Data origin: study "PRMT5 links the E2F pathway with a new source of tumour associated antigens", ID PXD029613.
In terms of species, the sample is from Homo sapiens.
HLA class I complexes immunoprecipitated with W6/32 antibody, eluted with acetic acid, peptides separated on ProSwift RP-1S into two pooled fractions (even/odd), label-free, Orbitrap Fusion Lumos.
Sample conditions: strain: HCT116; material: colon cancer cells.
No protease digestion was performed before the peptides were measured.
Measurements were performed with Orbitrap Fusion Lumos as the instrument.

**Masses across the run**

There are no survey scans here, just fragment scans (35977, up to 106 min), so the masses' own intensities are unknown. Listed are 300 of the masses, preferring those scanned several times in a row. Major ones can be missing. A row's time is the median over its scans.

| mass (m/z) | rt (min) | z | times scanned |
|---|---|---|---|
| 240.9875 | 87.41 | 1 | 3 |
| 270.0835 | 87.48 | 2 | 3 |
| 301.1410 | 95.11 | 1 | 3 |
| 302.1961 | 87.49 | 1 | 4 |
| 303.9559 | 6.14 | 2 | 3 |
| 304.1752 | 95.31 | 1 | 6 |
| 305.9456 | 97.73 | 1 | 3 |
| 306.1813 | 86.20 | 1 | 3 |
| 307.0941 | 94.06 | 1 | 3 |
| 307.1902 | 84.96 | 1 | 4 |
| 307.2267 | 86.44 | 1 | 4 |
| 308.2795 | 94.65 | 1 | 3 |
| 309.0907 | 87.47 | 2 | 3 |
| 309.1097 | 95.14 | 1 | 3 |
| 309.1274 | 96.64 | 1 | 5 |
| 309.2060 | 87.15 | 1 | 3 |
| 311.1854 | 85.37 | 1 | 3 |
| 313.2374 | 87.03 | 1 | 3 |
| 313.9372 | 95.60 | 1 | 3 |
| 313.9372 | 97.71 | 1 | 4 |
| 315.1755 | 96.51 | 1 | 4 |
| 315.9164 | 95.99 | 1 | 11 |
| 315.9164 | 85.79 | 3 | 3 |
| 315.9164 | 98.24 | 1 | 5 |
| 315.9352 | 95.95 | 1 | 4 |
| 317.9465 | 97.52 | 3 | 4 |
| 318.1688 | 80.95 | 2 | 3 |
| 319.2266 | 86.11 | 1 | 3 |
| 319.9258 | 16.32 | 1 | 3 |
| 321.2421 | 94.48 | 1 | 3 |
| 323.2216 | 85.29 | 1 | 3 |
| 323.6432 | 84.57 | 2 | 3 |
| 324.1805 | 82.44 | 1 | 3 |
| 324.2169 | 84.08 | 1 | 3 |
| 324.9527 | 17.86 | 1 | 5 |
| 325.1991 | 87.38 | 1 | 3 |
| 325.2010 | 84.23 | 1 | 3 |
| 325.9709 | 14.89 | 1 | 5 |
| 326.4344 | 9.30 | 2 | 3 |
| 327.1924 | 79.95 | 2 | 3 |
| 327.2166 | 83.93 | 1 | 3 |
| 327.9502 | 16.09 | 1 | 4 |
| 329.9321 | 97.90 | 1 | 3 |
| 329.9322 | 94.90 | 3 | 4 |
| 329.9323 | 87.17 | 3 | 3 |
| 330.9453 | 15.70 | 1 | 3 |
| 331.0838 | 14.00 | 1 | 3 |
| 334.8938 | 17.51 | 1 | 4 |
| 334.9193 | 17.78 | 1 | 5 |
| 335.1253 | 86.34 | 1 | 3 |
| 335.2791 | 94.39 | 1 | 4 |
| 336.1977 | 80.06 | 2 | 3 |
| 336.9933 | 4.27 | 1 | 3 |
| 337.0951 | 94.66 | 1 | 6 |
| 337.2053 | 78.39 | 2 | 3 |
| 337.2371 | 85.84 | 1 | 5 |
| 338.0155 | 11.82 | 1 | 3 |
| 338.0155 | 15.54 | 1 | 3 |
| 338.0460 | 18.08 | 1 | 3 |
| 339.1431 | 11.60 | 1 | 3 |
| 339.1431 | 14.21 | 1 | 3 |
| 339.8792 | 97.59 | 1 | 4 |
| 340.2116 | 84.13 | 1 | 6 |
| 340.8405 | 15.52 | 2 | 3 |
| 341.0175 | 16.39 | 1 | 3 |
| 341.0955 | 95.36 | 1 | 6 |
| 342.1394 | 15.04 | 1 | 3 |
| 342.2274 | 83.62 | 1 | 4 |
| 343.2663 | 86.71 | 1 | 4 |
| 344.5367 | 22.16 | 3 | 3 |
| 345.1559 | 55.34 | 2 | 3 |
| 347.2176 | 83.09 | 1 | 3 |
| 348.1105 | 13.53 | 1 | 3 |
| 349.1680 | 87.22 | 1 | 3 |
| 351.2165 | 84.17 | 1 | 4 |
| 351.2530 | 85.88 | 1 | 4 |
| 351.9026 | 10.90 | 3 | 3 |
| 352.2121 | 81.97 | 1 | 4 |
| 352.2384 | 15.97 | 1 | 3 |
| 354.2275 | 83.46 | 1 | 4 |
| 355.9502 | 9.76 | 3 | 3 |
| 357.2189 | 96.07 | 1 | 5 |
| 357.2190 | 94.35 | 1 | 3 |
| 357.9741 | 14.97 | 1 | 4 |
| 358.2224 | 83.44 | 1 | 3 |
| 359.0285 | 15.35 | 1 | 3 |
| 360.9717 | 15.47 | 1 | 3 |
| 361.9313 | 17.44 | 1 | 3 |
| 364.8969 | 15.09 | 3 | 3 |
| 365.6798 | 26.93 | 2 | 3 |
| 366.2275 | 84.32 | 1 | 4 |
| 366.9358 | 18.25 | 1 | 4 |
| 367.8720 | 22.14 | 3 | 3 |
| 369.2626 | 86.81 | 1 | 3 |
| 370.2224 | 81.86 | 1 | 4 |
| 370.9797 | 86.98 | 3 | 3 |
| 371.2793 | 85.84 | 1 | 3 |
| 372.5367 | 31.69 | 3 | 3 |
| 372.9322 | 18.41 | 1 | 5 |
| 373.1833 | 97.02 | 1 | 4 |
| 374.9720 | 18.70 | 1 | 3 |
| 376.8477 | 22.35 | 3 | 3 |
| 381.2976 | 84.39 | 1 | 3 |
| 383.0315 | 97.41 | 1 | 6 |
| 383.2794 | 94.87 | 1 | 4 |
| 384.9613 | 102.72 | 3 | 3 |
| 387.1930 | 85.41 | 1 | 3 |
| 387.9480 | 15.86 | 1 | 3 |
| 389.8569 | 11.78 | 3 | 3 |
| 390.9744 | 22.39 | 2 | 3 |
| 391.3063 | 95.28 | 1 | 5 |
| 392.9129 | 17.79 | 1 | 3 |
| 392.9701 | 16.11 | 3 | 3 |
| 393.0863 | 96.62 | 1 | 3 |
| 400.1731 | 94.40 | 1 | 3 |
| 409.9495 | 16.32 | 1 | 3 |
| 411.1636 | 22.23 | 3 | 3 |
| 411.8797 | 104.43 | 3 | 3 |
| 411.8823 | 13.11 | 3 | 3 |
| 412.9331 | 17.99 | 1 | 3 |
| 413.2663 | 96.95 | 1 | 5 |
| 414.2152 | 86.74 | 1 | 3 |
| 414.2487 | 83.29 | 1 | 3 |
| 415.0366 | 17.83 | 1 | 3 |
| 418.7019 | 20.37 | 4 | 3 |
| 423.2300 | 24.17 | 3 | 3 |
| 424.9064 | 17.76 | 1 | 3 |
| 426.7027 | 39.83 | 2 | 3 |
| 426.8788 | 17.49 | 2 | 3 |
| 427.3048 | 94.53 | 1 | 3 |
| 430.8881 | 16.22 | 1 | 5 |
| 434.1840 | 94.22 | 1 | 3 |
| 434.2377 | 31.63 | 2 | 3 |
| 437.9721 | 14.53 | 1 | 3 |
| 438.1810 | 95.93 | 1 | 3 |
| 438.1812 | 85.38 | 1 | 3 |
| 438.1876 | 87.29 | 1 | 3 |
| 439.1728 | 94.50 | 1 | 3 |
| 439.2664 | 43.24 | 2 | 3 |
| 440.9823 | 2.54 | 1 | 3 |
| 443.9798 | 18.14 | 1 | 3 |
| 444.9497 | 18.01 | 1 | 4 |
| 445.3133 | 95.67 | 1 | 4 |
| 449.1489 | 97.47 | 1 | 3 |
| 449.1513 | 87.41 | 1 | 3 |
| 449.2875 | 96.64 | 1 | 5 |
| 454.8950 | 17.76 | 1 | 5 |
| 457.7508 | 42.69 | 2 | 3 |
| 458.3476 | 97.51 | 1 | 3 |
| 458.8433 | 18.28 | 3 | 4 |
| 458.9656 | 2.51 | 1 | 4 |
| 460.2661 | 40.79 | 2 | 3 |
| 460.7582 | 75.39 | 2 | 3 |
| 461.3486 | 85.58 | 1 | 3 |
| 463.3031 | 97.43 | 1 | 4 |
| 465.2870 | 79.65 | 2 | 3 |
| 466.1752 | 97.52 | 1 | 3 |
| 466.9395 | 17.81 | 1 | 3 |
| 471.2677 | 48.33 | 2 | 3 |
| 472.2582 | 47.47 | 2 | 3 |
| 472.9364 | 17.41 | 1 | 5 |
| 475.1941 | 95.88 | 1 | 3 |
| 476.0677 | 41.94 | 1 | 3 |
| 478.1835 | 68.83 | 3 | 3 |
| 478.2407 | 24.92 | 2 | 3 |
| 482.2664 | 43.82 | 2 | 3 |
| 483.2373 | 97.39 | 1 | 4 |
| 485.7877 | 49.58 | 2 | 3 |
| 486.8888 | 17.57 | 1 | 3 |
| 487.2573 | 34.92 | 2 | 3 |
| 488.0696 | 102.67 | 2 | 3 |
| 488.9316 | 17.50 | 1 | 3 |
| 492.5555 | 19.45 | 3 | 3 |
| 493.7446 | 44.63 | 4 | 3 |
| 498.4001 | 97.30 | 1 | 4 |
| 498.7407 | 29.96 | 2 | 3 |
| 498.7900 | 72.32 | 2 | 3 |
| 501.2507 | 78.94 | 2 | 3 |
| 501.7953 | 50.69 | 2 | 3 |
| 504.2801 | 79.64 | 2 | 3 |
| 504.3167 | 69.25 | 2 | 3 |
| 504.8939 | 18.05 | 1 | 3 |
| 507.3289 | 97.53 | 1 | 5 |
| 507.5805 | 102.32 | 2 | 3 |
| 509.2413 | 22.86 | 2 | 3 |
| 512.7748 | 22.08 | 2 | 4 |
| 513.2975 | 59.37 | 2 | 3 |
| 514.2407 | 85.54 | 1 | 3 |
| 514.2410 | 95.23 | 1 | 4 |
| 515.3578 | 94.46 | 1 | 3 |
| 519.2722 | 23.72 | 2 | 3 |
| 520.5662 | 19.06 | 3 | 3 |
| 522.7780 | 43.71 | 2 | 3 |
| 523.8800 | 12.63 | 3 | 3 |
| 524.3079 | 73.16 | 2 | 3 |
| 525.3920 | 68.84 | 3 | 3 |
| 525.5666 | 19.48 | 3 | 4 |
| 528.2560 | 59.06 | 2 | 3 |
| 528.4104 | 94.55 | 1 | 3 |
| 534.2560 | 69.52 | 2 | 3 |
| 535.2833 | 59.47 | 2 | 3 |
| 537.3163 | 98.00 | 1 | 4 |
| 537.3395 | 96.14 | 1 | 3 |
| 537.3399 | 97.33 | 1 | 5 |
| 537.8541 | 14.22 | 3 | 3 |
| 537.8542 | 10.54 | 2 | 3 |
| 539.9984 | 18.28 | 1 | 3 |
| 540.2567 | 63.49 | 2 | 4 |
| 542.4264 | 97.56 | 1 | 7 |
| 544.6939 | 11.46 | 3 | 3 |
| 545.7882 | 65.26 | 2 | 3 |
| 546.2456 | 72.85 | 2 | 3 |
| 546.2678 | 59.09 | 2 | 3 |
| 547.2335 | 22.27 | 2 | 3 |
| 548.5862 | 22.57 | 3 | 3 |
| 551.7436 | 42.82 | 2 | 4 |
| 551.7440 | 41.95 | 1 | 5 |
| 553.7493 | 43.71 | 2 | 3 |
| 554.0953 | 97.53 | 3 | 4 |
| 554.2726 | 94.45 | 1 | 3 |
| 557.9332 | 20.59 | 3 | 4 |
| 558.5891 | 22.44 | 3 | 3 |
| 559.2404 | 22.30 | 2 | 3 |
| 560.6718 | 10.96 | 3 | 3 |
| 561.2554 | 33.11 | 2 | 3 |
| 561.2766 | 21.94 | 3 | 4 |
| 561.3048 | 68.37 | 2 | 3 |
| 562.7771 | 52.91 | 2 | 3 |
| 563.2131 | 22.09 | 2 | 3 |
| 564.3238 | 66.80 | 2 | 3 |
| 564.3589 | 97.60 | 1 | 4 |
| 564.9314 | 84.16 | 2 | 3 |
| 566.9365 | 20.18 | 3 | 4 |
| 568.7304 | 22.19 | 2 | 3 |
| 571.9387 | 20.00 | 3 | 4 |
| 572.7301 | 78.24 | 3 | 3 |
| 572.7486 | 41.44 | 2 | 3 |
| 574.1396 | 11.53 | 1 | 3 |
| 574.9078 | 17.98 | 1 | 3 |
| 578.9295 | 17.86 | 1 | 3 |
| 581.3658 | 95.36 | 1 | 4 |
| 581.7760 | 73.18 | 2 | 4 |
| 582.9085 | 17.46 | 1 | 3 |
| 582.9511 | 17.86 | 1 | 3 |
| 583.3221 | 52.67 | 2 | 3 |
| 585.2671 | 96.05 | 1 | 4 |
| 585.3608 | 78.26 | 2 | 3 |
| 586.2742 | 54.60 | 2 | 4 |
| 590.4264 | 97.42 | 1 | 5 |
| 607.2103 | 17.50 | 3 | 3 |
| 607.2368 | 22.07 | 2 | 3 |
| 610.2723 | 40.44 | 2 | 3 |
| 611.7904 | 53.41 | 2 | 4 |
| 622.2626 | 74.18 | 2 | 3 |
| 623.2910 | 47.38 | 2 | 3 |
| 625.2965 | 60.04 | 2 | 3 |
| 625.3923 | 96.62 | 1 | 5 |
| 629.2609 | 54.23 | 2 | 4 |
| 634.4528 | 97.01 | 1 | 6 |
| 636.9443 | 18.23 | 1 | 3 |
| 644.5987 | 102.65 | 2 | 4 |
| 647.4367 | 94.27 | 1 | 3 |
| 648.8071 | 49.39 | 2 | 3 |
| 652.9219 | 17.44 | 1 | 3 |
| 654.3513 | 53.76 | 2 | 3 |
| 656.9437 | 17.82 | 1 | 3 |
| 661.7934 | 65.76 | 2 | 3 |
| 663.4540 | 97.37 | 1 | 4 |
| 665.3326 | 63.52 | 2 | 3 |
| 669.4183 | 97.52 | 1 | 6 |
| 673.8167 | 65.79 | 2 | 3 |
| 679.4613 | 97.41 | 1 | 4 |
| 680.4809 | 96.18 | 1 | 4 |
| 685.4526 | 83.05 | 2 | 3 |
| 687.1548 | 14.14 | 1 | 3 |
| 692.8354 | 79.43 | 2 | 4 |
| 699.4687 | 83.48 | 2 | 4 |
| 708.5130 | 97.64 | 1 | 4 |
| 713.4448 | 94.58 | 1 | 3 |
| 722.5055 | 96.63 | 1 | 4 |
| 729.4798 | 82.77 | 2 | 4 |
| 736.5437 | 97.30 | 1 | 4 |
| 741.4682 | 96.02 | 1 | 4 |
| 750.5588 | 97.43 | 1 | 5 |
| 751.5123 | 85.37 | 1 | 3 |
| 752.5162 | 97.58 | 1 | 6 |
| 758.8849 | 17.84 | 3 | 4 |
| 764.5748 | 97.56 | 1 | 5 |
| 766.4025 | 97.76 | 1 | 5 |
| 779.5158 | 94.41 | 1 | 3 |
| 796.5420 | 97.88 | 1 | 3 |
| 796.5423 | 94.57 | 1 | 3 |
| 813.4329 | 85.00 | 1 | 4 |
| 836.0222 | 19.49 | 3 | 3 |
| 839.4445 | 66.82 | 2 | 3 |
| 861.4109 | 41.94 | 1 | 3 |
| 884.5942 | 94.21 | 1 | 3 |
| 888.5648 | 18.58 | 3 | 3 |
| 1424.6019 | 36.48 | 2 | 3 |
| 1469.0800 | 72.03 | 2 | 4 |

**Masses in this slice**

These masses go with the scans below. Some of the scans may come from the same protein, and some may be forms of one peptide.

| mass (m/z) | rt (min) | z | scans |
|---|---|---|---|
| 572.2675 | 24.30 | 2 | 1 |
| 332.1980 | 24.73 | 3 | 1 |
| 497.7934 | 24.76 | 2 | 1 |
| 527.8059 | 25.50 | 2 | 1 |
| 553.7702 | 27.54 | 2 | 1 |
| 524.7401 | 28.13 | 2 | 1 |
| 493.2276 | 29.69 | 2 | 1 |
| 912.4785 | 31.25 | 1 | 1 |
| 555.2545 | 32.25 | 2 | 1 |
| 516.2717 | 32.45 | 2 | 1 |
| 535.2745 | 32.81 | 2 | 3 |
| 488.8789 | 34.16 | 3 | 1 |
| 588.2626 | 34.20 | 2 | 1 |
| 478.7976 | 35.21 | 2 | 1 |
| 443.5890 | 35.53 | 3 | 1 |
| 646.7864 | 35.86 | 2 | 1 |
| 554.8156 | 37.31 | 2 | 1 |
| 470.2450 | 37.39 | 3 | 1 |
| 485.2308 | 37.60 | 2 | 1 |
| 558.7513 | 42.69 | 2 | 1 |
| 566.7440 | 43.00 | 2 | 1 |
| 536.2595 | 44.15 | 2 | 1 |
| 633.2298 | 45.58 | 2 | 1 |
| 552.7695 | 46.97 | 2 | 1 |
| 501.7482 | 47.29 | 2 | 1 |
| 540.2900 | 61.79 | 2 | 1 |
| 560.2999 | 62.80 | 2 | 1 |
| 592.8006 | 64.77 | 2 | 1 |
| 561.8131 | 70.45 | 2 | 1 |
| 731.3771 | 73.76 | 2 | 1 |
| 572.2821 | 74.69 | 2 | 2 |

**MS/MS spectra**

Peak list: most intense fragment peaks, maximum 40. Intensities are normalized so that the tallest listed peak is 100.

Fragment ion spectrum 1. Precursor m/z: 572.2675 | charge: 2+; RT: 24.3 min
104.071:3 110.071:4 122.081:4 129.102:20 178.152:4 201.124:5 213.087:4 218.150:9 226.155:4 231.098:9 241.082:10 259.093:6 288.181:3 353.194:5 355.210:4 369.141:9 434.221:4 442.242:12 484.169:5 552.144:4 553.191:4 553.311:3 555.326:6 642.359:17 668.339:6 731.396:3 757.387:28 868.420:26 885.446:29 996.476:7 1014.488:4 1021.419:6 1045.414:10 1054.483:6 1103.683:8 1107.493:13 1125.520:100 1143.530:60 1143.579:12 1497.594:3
Proposed sequence: EEQDSLSHKA
Match confidence: high
Alternatives: n/a
Labelled peaks: 218.150 (y2 +KA); 355.210 (y3 +H); 442.242 (y4 +S); 555.326 (y5 +L); 642.359 (y6 +S); 757.387 (y7 +D); 885.446 (y8 +Q); 1014.488 (y9 +E); 259.093 (b2 +EE); 1054.483 (b9); 201.124 (y2-NH3); 868.420 (y8-NH3); 434.221 (y8-H2O 2+); 996.476 (y9-H2O); 241.082 (b2-H2O); 369.141 (b3-H2O); 484.169 (b4-H2O); 231.098 (a2); 1143.530 (precursor); 353.194 (int. SHK); 110.071 (Imm-H)

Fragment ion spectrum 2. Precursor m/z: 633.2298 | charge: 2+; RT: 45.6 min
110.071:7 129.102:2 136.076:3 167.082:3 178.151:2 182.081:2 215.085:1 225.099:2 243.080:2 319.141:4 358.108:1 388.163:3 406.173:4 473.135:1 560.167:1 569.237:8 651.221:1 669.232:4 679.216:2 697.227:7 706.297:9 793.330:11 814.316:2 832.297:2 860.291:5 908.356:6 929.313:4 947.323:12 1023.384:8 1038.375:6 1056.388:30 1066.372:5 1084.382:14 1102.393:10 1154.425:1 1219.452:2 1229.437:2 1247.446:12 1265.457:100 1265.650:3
Proposed sequence: (-17.03)-QMDDSHYSHY
Match confidence: high
Alternatives: n/a
Labelled peaks: 182.081 (y1 +Y); 319.141 (y2 +H); 406.173 (y3 +S); 569.237 (y4 +Y); 706.297 (y5 +H); 793.330 (y6 +S); 908.356 (y7 +D); 1023.384 (y8 +D); 1154.425 (y9 +M); 243.080 (b2 +(-17.03)-QM); 358.108 (b3 +D); 473.135 (b4 +D); 560.167 (b5 +S); 697.227 (b6 +H); 860.291 (b7 +Y); 947.323 (b8 +S); 1084.382 (b9 +H); 388.163 (y3-H2O); 679.216 (b6-H2O); 929.313 (b8-H2O); 1066.372 (b9-H2O); 215.085 (a2); 669.232 (a6); 832.297 (a7); 1056.388 (a9); 1265.457 (precursor); 225.099 (int. SH); 110.071 (Imm-H); 136.076 (Imm-Y)

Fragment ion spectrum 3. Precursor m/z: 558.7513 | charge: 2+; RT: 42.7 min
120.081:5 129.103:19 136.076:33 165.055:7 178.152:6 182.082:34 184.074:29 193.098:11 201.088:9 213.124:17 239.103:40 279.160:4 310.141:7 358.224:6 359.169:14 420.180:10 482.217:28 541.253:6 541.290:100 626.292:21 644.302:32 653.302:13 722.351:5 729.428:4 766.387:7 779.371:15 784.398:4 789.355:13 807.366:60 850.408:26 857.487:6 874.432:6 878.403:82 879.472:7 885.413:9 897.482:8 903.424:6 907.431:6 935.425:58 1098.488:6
Proposed sequence: RSDPTSYAGY
Match confidence: fairly high
Alternatives: n/a
Labelled peaks: 182.082 (y1 +Y); 239.103 (y2 +G); 310.141 (y3 +A); 359.169 (b3 +RSD); 644.302 (b6 +PTS); 807.366 (b7 +Y); 878.403 (b8 +A); 935.425 (b9 +G); 626.292 (b6-H2O); 789.355 (b7-H2O); 779.371 (a7); 850.408 (a8); 907.431 (a9); 136.076 (Imm-Y)

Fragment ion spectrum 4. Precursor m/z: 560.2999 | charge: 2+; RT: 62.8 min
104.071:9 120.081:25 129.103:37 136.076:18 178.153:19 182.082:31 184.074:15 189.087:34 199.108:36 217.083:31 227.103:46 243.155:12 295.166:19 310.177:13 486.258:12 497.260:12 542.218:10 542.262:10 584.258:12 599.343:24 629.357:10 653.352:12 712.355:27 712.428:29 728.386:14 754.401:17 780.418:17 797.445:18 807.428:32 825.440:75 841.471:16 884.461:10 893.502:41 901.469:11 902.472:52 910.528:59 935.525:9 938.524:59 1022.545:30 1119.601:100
Proposed sequence: PEIDEKLLY
Match confidence: high
Alternatives: n/a
Labelled peaks: 182.082 (y1 +Y); 295.166 (y2 +L); 780.418 (y6); 893.502 (y7 +I); 1022.545 (y8 +E); 227.103 (b2 +PE); 584.258 (b5 +IDE); 712.355 (b6 +K); 825.440 (b7 +L); 938.524 (b8 +L); 807.428 (b7-H2O); 199.108 (a2); 797.445 (a7); 910.528 (a8); 1119.601 (precursor); 486.258 (int. IDEK); 136.076 (Imm-Y)

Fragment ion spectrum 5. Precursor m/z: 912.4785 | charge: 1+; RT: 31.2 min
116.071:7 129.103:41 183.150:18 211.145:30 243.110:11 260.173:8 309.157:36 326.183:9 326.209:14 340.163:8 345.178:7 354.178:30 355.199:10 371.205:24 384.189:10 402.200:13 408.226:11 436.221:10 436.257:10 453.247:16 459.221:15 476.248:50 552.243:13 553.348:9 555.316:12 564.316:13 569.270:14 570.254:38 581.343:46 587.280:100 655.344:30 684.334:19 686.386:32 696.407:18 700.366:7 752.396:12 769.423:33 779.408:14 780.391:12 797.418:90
Proposed sequence: SEKGGQPLP
Match confidence: high
Alternatives: n/a
Labelled peaks: 116.071 (y1 +P); 326.209 (y3 +PL); 696.407 (y7); 345.178 (b3 +SEK); 402.200 (b4 +G); 459.221 (b5 +G); 587.280 (b6 +Q); 684.334 (b7 +P); 797.418 (b8 +L); 211.145 (y2-H2O); 436.257 (y4-H2O); 384.189 (b4-H2O); 569.270 (b6-H2O); 570.254 (b6-NH3); 779.408 (b8-H2O); 780.391 (b8-NH3); 769.423 (a8); 243.110 (int. GGQ); 340.163 (int. GGQP); 371.205 (int. KGGQ)

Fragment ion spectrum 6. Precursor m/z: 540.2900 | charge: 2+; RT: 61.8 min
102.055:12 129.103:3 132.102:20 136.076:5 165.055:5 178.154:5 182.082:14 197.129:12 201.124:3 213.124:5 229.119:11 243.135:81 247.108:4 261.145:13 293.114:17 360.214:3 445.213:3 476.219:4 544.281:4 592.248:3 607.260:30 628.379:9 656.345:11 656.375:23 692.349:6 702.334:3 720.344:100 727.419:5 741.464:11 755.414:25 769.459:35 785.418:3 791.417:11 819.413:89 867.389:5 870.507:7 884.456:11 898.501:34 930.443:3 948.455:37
Proposed sequence: GTDRLLIEY
Match confidence: fairly high
Alternatives: n/a
Labelled peaks: 182.082 (y1 +Y); 656.375 (b6); 769.459 (b7 +I); 898.501 (b8 +E); 293.114 (y2-H2O); 628.379 (a6); 741.464 (a7); 870.507 (a8); 102.055 (Imm-E); 136.076 (Imm-Y)
Likely co-fragmented peptide: KM(+15.99)AEMLVEL/2 at m/z 540.28, with 132.102 (y1); 261.145 (y2); 360.214 (y3); 476.219 (b4); 607.260 (b5); 720.344 (b6); 819.413 (b7); 948.455 (b8)

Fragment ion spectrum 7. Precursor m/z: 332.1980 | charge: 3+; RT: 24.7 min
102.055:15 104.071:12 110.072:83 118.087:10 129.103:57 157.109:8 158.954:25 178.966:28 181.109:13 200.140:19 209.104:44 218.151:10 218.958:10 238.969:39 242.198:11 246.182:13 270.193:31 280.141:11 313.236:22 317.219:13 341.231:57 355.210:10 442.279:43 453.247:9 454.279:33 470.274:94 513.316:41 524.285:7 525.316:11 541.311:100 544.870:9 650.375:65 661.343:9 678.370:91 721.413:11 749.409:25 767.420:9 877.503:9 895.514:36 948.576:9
Proposed sequence: RLAEAHAKV
Match confidence: high
Alternatives: n/a
Labelled peaks: 118.087 (y1 +V); 246.182 (y2 +K); 317.219 (y3 +A); 454.279 (y4 +H); 525.316 (y5 +A); 270.193 (b2 +RL); 341.231 (b3 +A); 470.274 (b4 +E); 541.311 (b5 +A); 678.370 (b6 +H); 749.409 (b7 +A); 877.503 (b8 +K); 453.247 (b4-NH3); 524.285 (b5-NH3); 661.343 (b6-NH3); 242.198 (a2); 313.236 (a3); 442.279 (a4); 513.316 (a5); 650.375 (a6); 721.413 (a7); 181.109 (int. AH-CO); 200.140 (int. AK); 209.104 (int. AH); 280.141 (int. AHA); 102.055 (Imm-E); 110.072 (Imm-H)

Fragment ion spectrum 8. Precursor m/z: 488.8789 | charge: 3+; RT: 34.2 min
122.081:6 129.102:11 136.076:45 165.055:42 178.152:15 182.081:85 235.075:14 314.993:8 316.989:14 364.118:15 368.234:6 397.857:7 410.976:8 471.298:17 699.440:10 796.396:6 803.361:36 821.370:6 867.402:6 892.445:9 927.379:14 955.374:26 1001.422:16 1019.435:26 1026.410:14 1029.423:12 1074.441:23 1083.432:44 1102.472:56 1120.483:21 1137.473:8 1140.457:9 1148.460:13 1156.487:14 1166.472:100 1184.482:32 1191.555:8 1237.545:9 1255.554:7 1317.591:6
Proposed sequence: M(+15.99)SEPHYGHAGTVY
Match confidence: high
Alternatives: n/a
Labelled peaks: 182.081 (y1 +Y); 867.402 (y8); 1317.591 (y12); 235.075 (b2 +M(+15.99)S); 364.118 (b3 +E); 955.374 (b8); 1026.410 (b9 +A); 1083.432 (b10 +G); 1184.482 (b11 +T); 1019.435 (b10-CH4SO); 1120.483 (b11-CH4SO); 1166.472 (b11-H2O); 927.379 (a8); 1156.487 (a11); 136.076 (Imm-Y)

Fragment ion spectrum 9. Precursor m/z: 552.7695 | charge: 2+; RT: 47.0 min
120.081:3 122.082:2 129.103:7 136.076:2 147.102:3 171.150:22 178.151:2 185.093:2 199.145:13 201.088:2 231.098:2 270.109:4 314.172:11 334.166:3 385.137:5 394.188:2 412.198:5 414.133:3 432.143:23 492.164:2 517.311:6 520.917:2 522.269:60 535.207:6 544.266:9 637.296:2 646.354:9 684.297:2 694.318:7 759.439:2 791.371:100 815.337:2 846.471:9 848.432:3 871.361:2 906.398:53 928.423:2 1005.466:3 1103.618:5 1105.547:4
Proposed sequence: VVDPGDPRSY
Match confidence: high
Alternatives: n/a
Labelled peaks: 522.269 (y4); 637.296 (y5 +D); 694.318 (y6 +G); 791.371 (y7 +P); 906.398 (y8 +D); 1005.466 (y9 +V); 199.145 (b2 +VV); 314.172 (b3 +D); 171.150 (a2); 270.109 (int. DPG); 385.137 (int. DPGD); 136.076 (Imm-Y)

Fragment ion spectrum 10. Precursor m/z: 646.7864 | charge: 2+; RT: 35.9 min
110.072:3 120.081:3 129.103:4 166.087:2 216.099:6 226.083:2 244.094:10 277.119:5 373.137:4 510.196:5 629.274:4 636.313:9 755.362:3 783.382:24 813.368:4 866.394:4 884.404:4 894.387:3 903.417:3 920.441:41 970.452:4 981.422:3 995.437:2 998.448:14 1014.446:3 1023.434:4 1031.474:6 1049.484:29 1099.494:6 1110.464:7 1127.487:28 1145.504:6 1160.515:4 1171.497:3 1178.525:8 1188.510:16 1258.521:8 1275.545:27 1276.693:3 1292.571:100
Proposed sequence: NEEHFRGQEF
Match confidence: high
Alternatives: n/a
Labelled peaks: 166.087 (y1 +F); 636.313 (y5); 783.382 (y6 +F); 920.441 (y7 +H); 1049.484 (y8 +E); 1178.525 (y9 +E); 244.094 (b2 +NE); 373.137 (b3 +E); 510.196 (b4 +H); 813.368 (b6 +FR); 998.448 (b8 +GQ); 1127.487 (b9 +E); 277.119 (y2-H2O); 903.417 (y7-NH3); 1031.474 (y8-H2O); 1160.515 (y9-H2O); 226.083 (b2-H2O); 981.422 (b8-NH3); 1110.464 (b9-NH3); 216.099 (a2); 970.452 (a8); 1099.494 (a9); 1292.571 (precursor); 110.072 (Imm-H); 120.081 (Imm-F)

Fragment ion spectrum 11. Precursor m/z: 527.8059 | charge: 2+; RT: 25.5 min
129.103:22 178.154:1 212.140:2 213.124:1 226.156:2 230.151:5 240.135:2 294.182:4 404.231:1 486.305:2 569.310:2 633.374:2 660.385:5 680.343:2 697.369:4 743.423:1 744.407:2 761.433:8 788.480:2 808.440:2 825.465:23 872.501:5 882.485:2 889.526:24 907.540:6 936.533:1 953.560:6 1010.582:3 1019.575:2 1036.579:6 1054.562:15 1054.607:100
Proposed sequence: TKKQFQKF
Match confidence: high
Alternatives: n/a
Labelled peaks: 294.182 (y2 +KF); 569.310 (y4 +FQ); 697.369 (y5 +Q); 825.465 (y6 +K); 953.560 (y7 +K); 230.151 (b2 +TK); 486.305 (b4 +KQ); 633.374 (b5 +F); 761.433 (b6 +Q); 889.526 (b7 +K); 404.231 (y3-H2O); 680.343 (y5-NH3); 808.440 (y6-NH3); 936.533 (y7-NH3); 212.140 (b2-H2O); 213.124 (b2-NH3); 743.423 (b6-H2O); 744.407 (b6-NH3); 872.501 (b7-NH3); 1054.607 (precursor)

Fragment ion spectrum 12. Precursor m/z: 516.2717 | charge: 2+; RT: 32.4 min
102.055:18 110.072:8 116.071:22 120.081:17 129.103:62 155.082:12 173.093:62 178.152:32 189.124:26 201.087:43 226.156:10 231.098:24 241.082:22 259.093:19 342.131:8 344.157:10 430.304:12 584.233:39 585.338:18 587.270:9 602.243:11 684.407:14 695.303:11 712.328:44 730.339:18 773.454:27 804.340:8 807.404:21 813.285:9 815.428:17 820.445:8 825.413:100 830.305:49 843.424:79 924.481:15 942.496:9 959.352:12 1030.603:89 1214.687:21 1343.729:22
Proposed sequence: EETNQKLVA
Match confidence: high
Alternatives: n/a
Labelled peaks: 189.124 (y2 +VA); 430.304 (y4 +KL); 773.454 (y7 +TNQ); 259.093 (b2 +EE); 602.243 (b5 +TNQ); 730.339 (b6 +K); 843.424 (b7 +L); 942.496 (b8 +V); 241.082 (b2-H2O); 342.131 (b3-H2O); 584.233 (b5-H2O); 712.328 (b6-H2O); 825.413 (b7-H2O); 924.481 (b8-H2O); 102.055 (a1); 231.098 (a2); 815.428 (a7); 344.157 (int. TNQ)

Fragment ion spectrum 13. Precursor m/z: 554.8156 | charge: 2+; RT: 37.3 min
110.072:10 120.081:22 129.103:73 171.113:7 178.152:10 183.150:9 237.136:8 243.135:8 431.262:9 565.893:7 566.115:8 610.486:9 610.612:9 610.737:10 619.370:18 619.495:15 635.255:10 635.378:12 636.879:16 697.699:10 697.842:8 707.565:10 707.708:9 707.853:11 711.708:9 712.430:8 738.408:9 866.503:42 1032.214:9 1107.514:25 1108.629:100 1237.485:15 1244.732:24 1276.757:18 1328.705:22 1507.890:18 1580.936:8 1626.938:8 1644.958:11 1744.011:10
Proposed sequence: LEKELVSKY
Match confidence: fairly high
Alternatives: n/a
Labelled peaks: 738.408 (y6); 866.503 (y7 +K); 243.135 (b2 +LE); 712.430 (b6); 1108.629 (precursor)

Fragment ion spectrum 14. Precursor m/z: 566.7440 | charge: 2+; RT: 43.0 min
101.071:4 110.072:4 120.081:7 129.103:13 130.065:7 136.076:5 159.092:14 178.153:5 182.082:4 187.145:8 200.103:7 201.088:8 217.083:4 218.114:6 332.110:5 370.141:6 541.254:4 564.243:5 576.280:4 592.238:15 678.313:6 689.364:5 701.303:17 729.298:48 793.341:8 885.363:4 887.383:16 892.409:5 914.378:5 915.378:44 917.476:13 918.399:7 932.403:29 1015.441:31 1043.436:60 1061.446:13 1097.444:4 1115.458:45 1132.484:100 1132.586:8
Proposed sequence: (-17.03)-QEVDHHWQA
Match confidence: high
Alternatives: n/a
Labelled peaks: 218.114 (y2 +QA); 541.254 (y4 +HW); 678.313 (y5 +H); 793.341 (y6 +D); 892.409 (y7 +V); 592.238 (b5); 729.298 (b6 +H); 915.378 (b7 +W); 1043.436 (b8 +Q); 200.103 (y2-H2O); 201.088 (y2-NH3); 564.243 (a5); 701.303 (a6); 887.383 (a7); 1015.441 (a8); 1132.484 (precursor); 101.071 (Imm-Q); 110.072 (Imm-H); 159.092 (Imm-W)
Likely co-fragmented peptide: SEDLLKEHY/2 at m/z 567.28, with 182.082 (y1); 217.083 (b2); 332.110 (b3); 576.280 (y4); 689.364 (y5); 917.476 (y7)

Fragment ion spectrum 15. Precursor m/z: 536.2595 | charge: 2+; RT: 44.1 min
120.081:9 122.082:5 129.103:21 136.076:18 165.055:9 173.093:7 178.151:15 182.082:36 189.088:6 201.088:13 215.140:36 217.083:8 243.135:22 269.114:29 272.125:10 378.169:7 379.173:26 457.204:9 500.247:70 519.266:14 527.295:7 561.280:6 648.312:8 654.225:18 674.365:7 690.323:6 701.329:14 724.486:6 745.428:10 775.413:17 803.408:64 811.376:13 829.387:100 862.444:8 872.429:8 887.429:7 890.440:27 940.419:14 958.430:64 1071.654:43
Proposed sequence: LEQRFESY
Match confidence: high
Alternatives: n/a
Labelled peaks: 182.082 (y1 +Y); 269.114 (y2 +S); 701.329 (y5 +RFE); 829.387 (y6 +Q); 958.430 (y7 +E); 243.135 (b2 +LE); 527.295 (b4 +QR); 674.365 (b5 +F); 803.408 (b6 +E); 890.440 (b7 +S); 811.376 (y6-H2O); 940.419 (y7-H2O); 872.429 (b7-H2O); 215.140 (a2); 775.413 (a6); 862.444 (a7); 189.088 (int. ES-CO); 217.083 (int. ES); 561.280 (int. EQRF); 120.081 (Imm-F); 136.076 (Imm-Y)

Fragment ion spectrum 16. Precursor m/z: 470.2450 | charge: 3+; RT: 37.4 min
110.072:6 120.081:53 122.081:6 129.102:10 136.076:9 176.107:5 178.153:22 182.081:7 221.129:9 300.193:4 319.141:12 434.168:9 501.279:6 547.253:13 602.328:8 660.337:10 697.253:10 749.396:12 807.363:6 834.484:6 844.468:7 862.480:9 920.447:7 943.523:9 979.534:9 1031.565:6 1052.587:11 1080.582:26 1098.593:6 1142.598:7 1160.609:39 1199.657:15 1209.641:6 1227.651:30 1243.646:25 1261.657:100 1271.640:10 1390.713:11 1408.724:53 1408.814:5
Proposed sequence: FTERSKLIDHY
Match confidence: high
Alternatives: n/a
Labelled peaks: 182.081 (y1 +Y); 319.141 (y2 +H); 434.168 (y3 +D); 547.253 (y4 +I); 660.337 (y5 +L); 1031.565 (y8 +RSK); 1160.609 (y9 +E); 1261.657 (y10 +T); 749.396 (b6); 862.480 (b7 +L); 1227.651 (b10 +IDH); 1142.598 (y9-H2O); 1243.646 (y10-H2O); 844.468 (b7-H2O); 1209.641 (b10-H2O); 221.129 (a2); 834.484 (a7); 1199.657 (a10); 1408.724 (precursor); 501.279 (int. ERSK); 110.072 (Imm-H); 120.081 (Imm-F); 136.076 (Imm-Y)

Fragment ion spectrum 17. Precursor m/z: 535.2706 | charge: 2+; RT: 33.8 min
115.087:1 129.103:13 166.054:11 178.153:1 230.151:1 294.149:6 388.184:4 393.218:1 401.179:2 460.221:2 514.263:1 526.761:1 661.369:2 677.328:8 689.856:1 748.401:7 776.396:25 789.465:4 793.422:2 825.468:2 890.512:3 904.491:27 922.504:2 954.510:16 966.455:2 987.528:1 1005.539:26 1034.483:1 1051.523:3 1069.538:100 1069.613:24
Proposed sequence: DERIYVKM(+15.99)
Match confidence: high
Alternatives: n/a
Labelled peaks: 166.054 (y1 +M(+15.99)); 294.149 (y2 +K); 393.218 (y3 +V); 825.468 (y6 +RIY); 954.510 (y7 +E); 401.179 (b3 +DER); 514.263 (b4 +I); 677.328 (b5 +Y); 776.396 (b6 +V); 904.491 (b7 +K); 230.151 (y2-CH4SO); 890.512 (y7-CH4SO); 748.401 (a6); 526.761 (precursor-NH3 2+); 1069.538 (precursor)

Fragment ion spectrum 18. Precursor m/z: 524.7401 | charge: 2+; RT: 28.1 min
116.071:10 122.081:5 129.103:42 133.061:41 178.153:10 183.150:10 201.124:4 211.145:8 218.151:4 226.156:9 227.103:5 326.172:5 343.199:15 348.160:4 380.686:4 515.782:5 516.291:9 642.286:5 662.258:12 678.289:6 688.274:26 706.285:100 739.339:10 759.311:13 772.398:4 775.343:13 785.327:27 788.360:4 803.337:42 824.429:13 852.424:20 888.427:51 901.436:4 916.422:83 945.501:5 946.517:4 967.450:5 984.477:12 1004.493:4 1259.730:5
Proposed sequence: M(+15.99)EDRGTPIN
Match confidence: high
Alternatives: n/a
Labelled peaks: 133.061 (y1 +N); 343.199 (y3 +PI); 772.398 (y7); 901.436 (y8 +E); 706.285 (b6); 803.337 (b7 +P); 916.422 (b8 +I); 326.172 (y3-NH3); 642.286 (b6-CH4SO); 688.274 (b6-H2O); 739.339 (b7-CH4SO); 785.327 (b7-H2O); 852.424 (b8-CH4SO); 678.289 (a6); 775.343 (a7); 888.427 (a8); 183.150 (int. PI-CO); 211.145 (int. PI)

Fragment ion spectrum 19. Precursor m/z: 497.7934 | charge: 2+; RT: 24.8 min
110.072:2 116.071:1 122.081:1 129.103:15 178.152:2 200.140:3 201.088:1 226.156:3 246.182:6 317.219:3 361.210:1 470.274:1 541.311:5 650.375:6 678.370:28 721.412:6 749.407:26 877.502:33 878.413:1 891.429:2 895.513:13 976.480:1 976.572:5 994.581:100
The same neutral mass as scan 7, at another charge and at about the same time. Shared peaks include that scan's b4, b5, b6, b7, b8, y2 and y3.
Proposed sequence: RLAEAHAKV
Match confidence: high
Alternatives: n/a
Labelled peaks: 246.182 (y2 +KV); 317.219 (y3 +A); 470.274 (b4); 541.311 (b5 +A); 678.370 (b6 +H); 749.407 (b7 +A); 877.502 (b8 +K); 650.375 (a6); 721.412 (a7); 994.581 (precursor); 110.072 (Imm-H)

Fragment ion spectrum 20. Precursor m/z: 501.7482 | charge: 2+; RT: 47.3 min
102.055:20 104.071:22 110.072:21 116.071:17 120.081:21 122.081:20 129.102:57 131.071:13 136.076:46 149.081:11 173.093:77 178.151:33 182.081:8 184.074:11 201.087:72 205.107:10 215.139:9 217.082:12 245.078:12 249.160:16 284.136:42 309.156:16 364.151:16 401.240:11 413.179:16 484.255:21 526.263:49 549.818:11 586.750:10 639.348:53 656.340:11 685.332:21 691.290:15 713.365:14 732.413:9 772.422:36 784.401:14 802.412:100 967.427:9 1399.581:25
Proposed sequence: AEYLLEHGA
Match confidence: high
Alternatives: n/a
Labelled peaks: 284.136 (y3 +HGA); 413.179 (y4 +E); 526.263 (y5 +L); 639.348 (y6 +L); 802.412 (y7 +Y); 201.087 (b2 +AE); 364.151 (b3 +Y); 784.401 (y7-H2O); 173.093 (a2); 102.055 (Imm-E); 110.072 (Imm-H); 136.076 (Imm-Y)

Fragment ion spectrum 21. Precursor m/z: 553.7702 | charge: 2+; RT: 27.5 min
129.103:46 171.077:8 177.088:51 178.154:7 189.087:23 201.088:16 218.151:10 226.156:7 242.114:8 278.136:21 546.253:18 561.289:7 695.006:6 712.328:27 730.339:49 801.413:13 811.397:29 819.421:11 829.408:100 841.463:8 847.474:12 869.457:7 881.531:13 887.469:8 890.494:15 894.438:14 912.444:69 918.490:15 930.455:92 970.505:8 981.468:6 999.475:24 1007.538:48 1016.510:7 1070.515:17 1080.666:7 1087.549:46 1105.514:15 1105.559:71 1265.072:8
Proposed sequence: KENSSPSVTSA
Match confidence: fairly high
Alternatives: n/a
Labelled peaks: 177.088 (y2 +SA); 278.136 (y3 +T); 561.289 (y6 +PSV); 546.253 (b5); 730.339 (b7 +PS); 829.408 (b8 +V); 930.455 (b9 +T); 712.328 (b7-H2O); 811.397 (b8-H2O); 912.444 (b9-H2O); 999.475 (b10-H2O); 801.413 (a8); 171.077 (int. TS-H2O); 189.087 (int. TS)

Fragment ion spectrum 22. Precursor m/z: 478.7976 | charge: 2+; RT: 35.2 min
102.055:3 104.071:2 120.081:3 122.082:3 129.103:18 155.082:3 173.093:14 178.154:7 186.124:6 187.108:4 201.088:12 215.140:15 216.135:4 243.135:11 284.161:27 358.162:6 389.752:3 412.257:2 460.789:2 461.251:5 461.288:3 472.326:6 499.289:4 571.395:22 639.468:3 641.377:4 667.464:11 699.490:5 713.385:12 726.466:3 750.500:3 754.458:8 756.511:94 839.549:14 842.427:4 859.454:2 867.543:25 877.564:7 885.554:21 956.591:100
Proposed sequence: AEGKVRLLA
Match confidence: high
Alternatives: n/a
Labelled peaks: 472.326 (y4); 571.395 (y5 +V); 699.490 (y6 +K); 756.511 (y7 +G); 885.554 (y8 +E); 201.088 (b2 +AE); 641.377 (b6); 754.458 (b7 +L); 867.543 (b8 +L); 173.093 (a2); 726.466 (a7); 839.549 (a8); 956.591 (precursor); 186.124 (int. GK); 102.055 (Imm-E)
Likely co-fragmented peptide: LEDVSKPPA/2 at m/z 478.26, with 187.108 (y2); 243.135 (b2); 284.161 (y3); 358.162 (b3); 412.257 (y4); 499.289 (y5); 713.385 (y7); 842.427 (y8)

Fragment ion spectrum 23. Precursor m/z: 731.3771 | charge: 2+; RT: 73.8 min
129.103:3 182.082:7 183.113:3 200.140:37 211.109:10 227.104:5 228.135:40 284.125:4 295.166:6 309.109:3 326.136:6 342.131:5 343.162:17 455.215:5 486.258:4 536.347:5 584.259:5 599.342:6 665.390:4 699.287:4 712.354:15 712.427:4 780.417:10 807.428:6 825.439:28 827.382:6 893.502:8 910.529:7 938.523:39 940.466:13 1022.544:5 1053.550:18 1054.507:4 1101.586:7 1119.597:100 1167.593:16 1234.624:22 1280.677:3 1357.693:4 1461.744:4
Against scan 4, this peptide measures about 342.15 Da heavier. Recurring here: scan 4's y1, y2, y6, y7 and y8. Shifted by that mass: scan 4's b6 to 1054.507 (b9 here), b7 to 1167.593 (b10 here), b8 to 1280.677 (b11 here).
Proposed sequence: NLDPEIDEKLLY
Match confidence: high
Alternatives: n/a
Labelled peaks: 182.082 (y1 +Y); 295.166 (y2 +L); 536.347 (y4 +KL); 665.390 (y5 +E); 780.417 (y6 +D); 893.502 (y7 +I); 1022.544 (y8 +E); 1119.597 (y9 +P); 1234.624 (y10 +D); 228.135 (b2 +NL); 343.162 (b3 +D); 1054.507 (b9); 1167.593 (b10 +L); 1280.677 (b11 +L); 1101.586 (y9-H2O); 211.109 (b2-NH3); 326.136 (b3-NH3); 200.140 (a2); 1461.744 (precursor); 227.104 (int. PE); 342.131 (int. DPE); 455.215 (int. LDPE); 486.258 (int. IDEK); 584.259 (int. PEIDE); 712.354 (int. PEIDEK)

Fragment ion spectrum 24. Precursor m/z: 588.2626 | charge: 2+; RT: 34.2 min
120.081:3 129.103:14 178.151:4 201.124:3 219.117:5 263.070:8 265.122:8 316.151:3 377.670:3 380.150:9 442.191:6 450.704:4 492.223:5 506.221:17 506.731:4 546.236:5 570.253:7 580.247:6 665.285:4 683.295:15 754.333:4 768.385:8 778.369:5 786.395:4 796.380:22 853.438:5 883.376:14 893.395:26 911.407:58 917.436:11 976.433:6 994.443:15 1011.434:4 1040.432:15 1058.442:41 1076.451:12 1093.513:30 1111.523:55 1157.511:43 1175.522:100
Proposed sequence: EEMRHIDM(+15.99)V
Match confidence: high
Alternatives: n/a
Labelled peaks: 265.122 (y2 +M(+15.99)V); 380.150 (y3 +D); 786.395 (y6 +RHI); 917.436 (y7 +M); 546.236 (b4); 683.295 (b5 +H); 796.380 (b6 +I); 911.407 (b7 +D); 1058.442 (b8 +M(+15.99)); 201.124 (y2-CH4SO); 316.151 (y3-CH4SO); 768.385 (y6-H2O); 853.438 (y7-CH4SO); 450.704 (y7-NH3 2+); 665.285 (b5-H2O); 778.369 (b6-H2O); 893.395 (b7-H2O); 994.443 (b8-CH4SO); 1040.432 (b8-H2O); 1175.522 (precursor)

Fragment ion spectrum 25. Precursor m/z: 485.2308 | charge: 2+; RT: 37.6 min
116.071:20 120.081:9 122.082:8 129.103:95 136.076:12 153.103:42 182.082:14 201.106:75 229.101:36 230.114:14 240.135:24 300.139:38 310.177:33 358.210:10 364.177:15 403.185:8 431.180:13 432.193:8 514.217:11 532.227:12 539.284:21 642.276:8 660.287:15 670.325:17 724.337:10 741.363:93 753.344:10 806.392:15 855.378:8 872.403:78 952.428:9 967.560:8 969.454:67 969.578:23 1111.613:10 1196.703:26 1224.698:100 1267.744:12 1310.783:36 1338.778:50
Proposed sequence: PMAMTQKY
Match confidence: high
Alternatives: n/a
Labelled peaks: 182.082 (y1 +Y); 310.177 (y2 +K); 539.284 (y4 +TQ); 670.325 (y5 +M); 741.363 (y6 +A); 872.403 (y7 +M); 229.101 (b2 +PM); 300.139 (b3 +A); 431.180 (b4 +M); 532.227 (b5 +T); 660.287 (b6 +Q); 724.337 (y6-NH3); 855.378 (y7-NH3); 514.217 (b5-H2O); 642.276 (b6-H2O); 201.106 (a2); 403.185 (a4); 969.454 (precursor); 230.114 (int. TQ); 358.210 (int. TQK); 432.193 (int. AMTQ); 136.076 (Imm-Y)

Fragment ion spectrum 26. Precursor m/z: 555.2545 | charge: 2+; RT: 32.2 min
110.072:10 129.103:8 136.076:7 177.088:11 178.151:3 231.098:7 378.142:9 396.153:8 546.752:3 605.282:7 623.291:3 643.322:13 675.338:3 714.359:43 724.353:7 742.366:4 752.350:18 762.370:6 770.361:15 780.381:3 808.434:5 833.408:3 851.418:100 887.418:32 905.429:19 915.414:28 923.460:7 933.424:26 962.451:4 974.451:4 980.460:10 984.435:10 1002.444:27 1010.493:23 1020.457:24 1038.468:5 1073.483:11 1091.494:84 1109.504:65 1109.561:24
Proposed sequence: EEHARFYSA
Match confidence: high
Alternatives: n/a
Labelled peaks: 177.088 (y2 +SA); 643.322 (y5 +RFY); 714.359 (y6 +A); 851.418 (y7 +H); 980.460 (y8 +E); 396.153 (b3 +EEH); 623.291 (b5 +AR); 770.361 (b6 +F); 933.424 (b7 +Y); 1020.457 (b8 +S); 833.408 (y7-H2O); 962.451 (y8-H2O); 378.142 (b3-H2O); 605.282 (b5-H2O); 752.350 (b6-H2O); 915.414 (b7-H2O); 1002.444 (b8-H2O); 231.098 (a2); 742.366 (a6); 905.429 (a7); 1109.504 (precursor); 110.072 (Imm-H); 136.076 (Imm-Y)

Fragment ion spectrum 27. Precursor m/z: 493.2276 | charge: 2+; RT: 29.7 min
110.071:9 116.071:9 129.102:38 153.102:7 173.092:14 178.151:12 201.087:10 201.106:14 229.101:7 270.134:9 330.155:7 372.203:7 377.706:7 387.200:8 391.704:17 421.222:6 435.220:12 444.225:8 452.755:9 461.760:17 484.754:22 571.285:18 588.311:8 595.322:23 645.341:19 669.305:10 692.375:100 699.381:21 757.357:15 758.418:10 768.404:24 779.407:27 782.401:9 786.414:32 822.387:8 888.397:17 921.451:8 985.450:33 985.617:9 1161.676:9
Relative to scan 25, the neutral mass is about 15.99 Da heavier. Recurring here: scan 25's b2. Shifted by that mass: scan 25's y6 to 757.357, y7 to 888.397.
Proposed sequence: PMAM(+15.99)TQKY
Match confidence: fairly high
Alternatives: n/a
Labelled peaks: 757.357 (y6); 888.397 (y7 +M); 229.101 (b2 +PM); 669.305 (y5-NH3); 201.106 (a2); 985.450 (precursor)

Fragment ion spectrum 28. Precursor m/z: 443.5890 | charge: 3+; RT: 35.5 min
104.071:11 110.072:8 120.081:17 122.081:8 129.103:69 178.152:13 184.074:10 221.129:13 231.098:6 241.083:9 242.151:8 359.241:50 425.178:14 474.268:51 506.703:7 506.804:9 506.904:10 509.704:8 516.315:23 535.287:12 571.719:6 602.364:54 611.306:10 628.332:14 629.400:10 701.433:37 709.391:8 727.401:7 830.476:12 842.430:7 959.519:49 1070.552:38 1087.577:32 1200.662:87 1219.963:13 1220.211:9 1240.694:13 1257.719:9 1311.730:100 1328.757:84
Proposed sequence: KLQEEVKDLRA
Match confidence: high
Alternatives: n/a
Labelled peaks: 359.241 (y3 +LRA); 474.268 (y4 +D); 602.364 (y5 +K); 701.433 (y6 +V); 830.476 (y7 +E); 959.519 (y8 +E); 1087.577 (y9 +Q); 1200.662 (y10 +L); 628.332 (b5); 727.401 (b6 +V); 1070.552 (y9-NH3); 535.287 (y9-H2O 2+); 611.306 (b5-NH3); 709.391 (b6-H2O); 1328.757 (precursor); 242.151 (int. LQ)

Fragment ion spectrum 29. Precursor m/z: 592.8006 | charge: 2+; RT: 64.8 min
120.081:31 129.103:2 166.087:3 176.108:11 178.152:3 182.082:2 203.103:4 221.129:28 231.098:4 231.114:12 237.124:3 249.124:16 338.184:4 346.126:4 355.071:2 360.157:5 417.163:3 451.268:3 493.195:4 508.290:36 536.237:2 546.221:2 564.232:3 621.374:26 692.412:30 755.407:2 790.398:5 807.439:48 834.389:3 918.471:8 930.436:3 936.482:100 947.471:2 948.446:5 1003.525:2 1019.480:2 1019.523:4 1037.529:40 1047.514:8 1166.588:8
Proposed sequence: FTEDALGLRY
Match confidence: high
Alternatives: n/a
Labelled peaks: 182.082 (y1 +Y); 338.184 (y2 +R); 451.268 (y3 +L); 508.290 (y4 +G); 621.374 (y5 +L); 692.412 (y6 +A); 807.439 (y7 +D); 936.482 (y8 +E); 1037.529 (y9 +T); 249.124 (b2 +FT); 493.195 (b4 +ED); 564.232 (b5 +A); 1003.525 (b9); 918.471 (y8-H2O); 1019.523 (y9-H2O); 231.114 (b2-H2O); 360.157 (b3-H2O); 546.221 (b5-H2O); 221.129 (a2); 536.237 (a5); 203.103 (int. TE-CO); 231.098 (int. TE); 346.126 (int. TED); 417.163 (int. TEDA); 120.081 (Imm-F)

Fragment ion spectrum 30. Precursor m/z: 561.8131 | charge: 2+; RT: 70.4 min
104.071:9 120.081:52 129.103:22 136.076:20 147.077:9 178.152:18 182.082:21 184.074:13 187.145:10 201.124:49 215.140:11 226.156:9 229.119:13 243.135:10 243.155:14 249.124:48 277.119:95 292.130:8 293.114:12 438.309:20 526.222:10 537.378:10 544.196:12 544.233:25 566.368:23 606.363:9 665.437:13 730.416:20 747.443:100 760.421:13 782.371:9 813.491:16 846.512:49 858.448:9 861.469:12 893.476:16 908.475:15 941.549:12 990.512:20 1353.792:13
Proposed sequence: FEVPKLVQY
Match confidence: high
Alternatives: n/a
Labelled peaks: 182.082 (y1 +Y); 747.443 (y6); 846.512 (y7 +V); 277.119 (b2 +FE); 813.491 (b7); 941.549 (b8 +Q); 292.130 (y2-H2O); 293.114 (y2-NH3); 730.416 (y6-NH3); 249.124 (a2); 201.124 (int. EV-CO); 226.156 (int. PK); 229.119 (int. EV); 438.309 (int. VPKL); 566.368 (int. PKLVQ); 120.081 (Imm-F); 136.076 (Imm-Y)

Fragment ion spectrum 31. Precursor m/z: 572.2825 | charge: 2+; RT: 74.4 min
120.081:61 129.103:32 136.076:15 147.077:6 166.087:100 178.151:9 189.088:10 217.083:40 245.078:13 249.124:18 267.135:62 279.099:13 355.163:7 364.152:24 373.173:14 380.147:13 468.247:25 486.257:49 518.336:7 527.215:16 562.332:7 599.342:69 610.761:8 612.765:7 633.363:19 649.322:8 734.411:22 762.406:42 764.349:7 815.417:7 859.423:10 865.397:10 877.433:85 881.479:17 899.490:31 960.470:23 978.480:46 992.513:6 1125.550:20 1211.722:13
Proposed sequence: DEKLLYDTF
Match confidence: high
Alternatives: n/a
Labelled peaks: 166.087 (y1 +F); 267.135 (y2 +T); 899.490 (y7); 245.078 (b2 +DE); 373.173 (b3 +K); 486.257 (b4 +L); 599.342 (b5 +L); 762.406 (b6 +Y); 877.433 (b7 +D); 978.480 (b8 +T); 249.124 (y2-H2O); 364.152 (y3-H2O); 527.215 (y4-H2O); 881.479 (y7-H2O); 355.163 (b3-H2O); 468.247 (b4-H2O); 859.423 (b7-H2O); 960.470 (b8-H2O); 217.083 (a2); 734.411 (a6); 279.099 (int. YD); 380.147 (int. YDT); 518.336 (int. KLLY); 120.081 (Imm-F); 136.076 (Imm-Y)

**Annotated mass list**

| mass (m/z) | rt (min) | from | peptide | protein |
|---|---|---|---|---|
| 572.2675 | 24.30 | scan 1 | EEQDSLSHKA | CDR2 |
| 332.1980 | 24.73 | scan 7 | RLAEAHAKV | MCM4 |
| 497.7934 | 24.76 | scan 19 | RLAEAHAKV | MCM4 |
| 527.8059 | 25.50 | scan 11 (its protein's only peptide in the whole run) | TKKQFQKF | RPS11 (rests on one peptide) |
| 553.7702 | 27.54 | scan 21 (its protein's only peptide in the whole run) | KENSSPSVTSA | CCNK (rests on one peptide) |
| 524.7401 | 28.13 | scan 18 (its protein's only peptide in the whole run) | M(+15.99)EDRGTPIN | ARID4A (or a close relative) (rests on one peptide) |
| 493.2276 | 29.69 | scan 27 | PMAM(+15.99)TQKY | SF3B2 |
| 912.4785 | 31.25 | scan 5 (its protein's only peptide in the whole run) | SEKGGQPLP | GGNBP2 (rests on one peptide) |
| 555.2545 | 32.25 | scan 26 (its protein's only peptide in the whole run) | EEHARFYSA | PRKCI (rests on one peptide) |
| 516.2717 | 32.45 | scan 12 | EETNQKLVA | CDR2 |
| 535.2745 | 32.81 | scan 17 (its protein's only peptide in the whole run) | DERIYVKM(+15.99) | LSM3 (rests on one peptide) |
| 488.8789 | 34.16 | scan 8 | M(+15.99)SEPHYGHAGTVY | KLHL9 (or a close relative) |
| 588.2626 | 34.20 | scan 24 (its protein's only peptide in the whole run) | EEMRHIDM(+15.99)V | HK2 (rests on one peptide) |
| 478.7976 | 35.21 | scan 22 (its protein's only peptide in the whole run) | AEGKVRLLA | PRDX5 (rests on one peptide) |
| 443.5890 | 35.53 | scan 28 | KLQEEVKDLRA | PAPOLA (or a close relative) |
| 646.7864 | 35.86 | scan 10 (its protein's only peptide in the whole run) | NEEHFRGQEF | MTR (rests on one peptide) |
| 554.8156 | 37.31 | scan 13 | LEKELVSKY | NUP188 |
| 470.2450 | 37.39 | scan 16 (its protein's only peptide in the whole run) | FTERSKLIDHY | ZNF746 (rests on one peptide) |
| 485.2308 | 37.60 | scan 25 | PMAMTQKY | SF3B2 |
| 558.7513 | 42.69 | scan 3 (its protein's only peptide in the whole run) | RSDPTSYAGY | ATP1B3 (rests on one peptide) |
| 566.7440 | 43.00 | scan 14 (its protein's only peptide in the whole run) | (-17.03)-QEVDHHWQA | MAPKAPK3 (rests on one peptide) |
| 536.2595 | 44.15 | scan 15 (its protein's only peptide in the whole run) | LEQRFESY | EIF3L (rests on one peptide) |
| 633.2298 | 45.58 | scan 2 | (-17.03)-QMDDSHYSHY | DOCK5 |
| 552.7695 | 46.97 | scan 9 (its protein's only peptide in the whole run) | VVDPGDPRSY | PAK4 (rests on one peptide) |
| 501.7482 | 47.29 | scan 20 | AEYLLEHGA | TNKS |
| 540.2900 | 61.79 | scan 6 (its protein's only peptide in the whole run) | GTDRLLIEY | CFAP251 (rests on one peptide) |
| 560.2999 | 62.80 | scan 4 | PEIDEKLLY | SF3B4 |
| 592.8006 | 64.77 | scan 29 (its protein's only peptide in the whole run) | FTEDALGLRY | FAM169A (rests on one peptide) |
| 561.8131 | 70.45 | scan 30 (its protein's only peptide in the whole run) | FEVPKLVQY | FBXW8 (rests on one peptide) |
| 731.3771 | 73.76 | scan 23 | NLDPEIDEKLLY | SF3B4 |
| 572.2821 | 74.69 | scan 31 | DEKLLYDTF | SF3B4 |

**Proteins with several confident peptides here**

- Scans 1 and 12: 2 peptides of Cerebellar degeneration-related protein 2 (CDR2, Q01850). These scans cover residues 95-103 and 369-378 of its 454 residues.
- Scans 4, 23 and 31: 3 peptides of Splicing factor 3B subunit 4 (SF3B4, Q15427). These scans cover residues 106-120 of its 424 residues.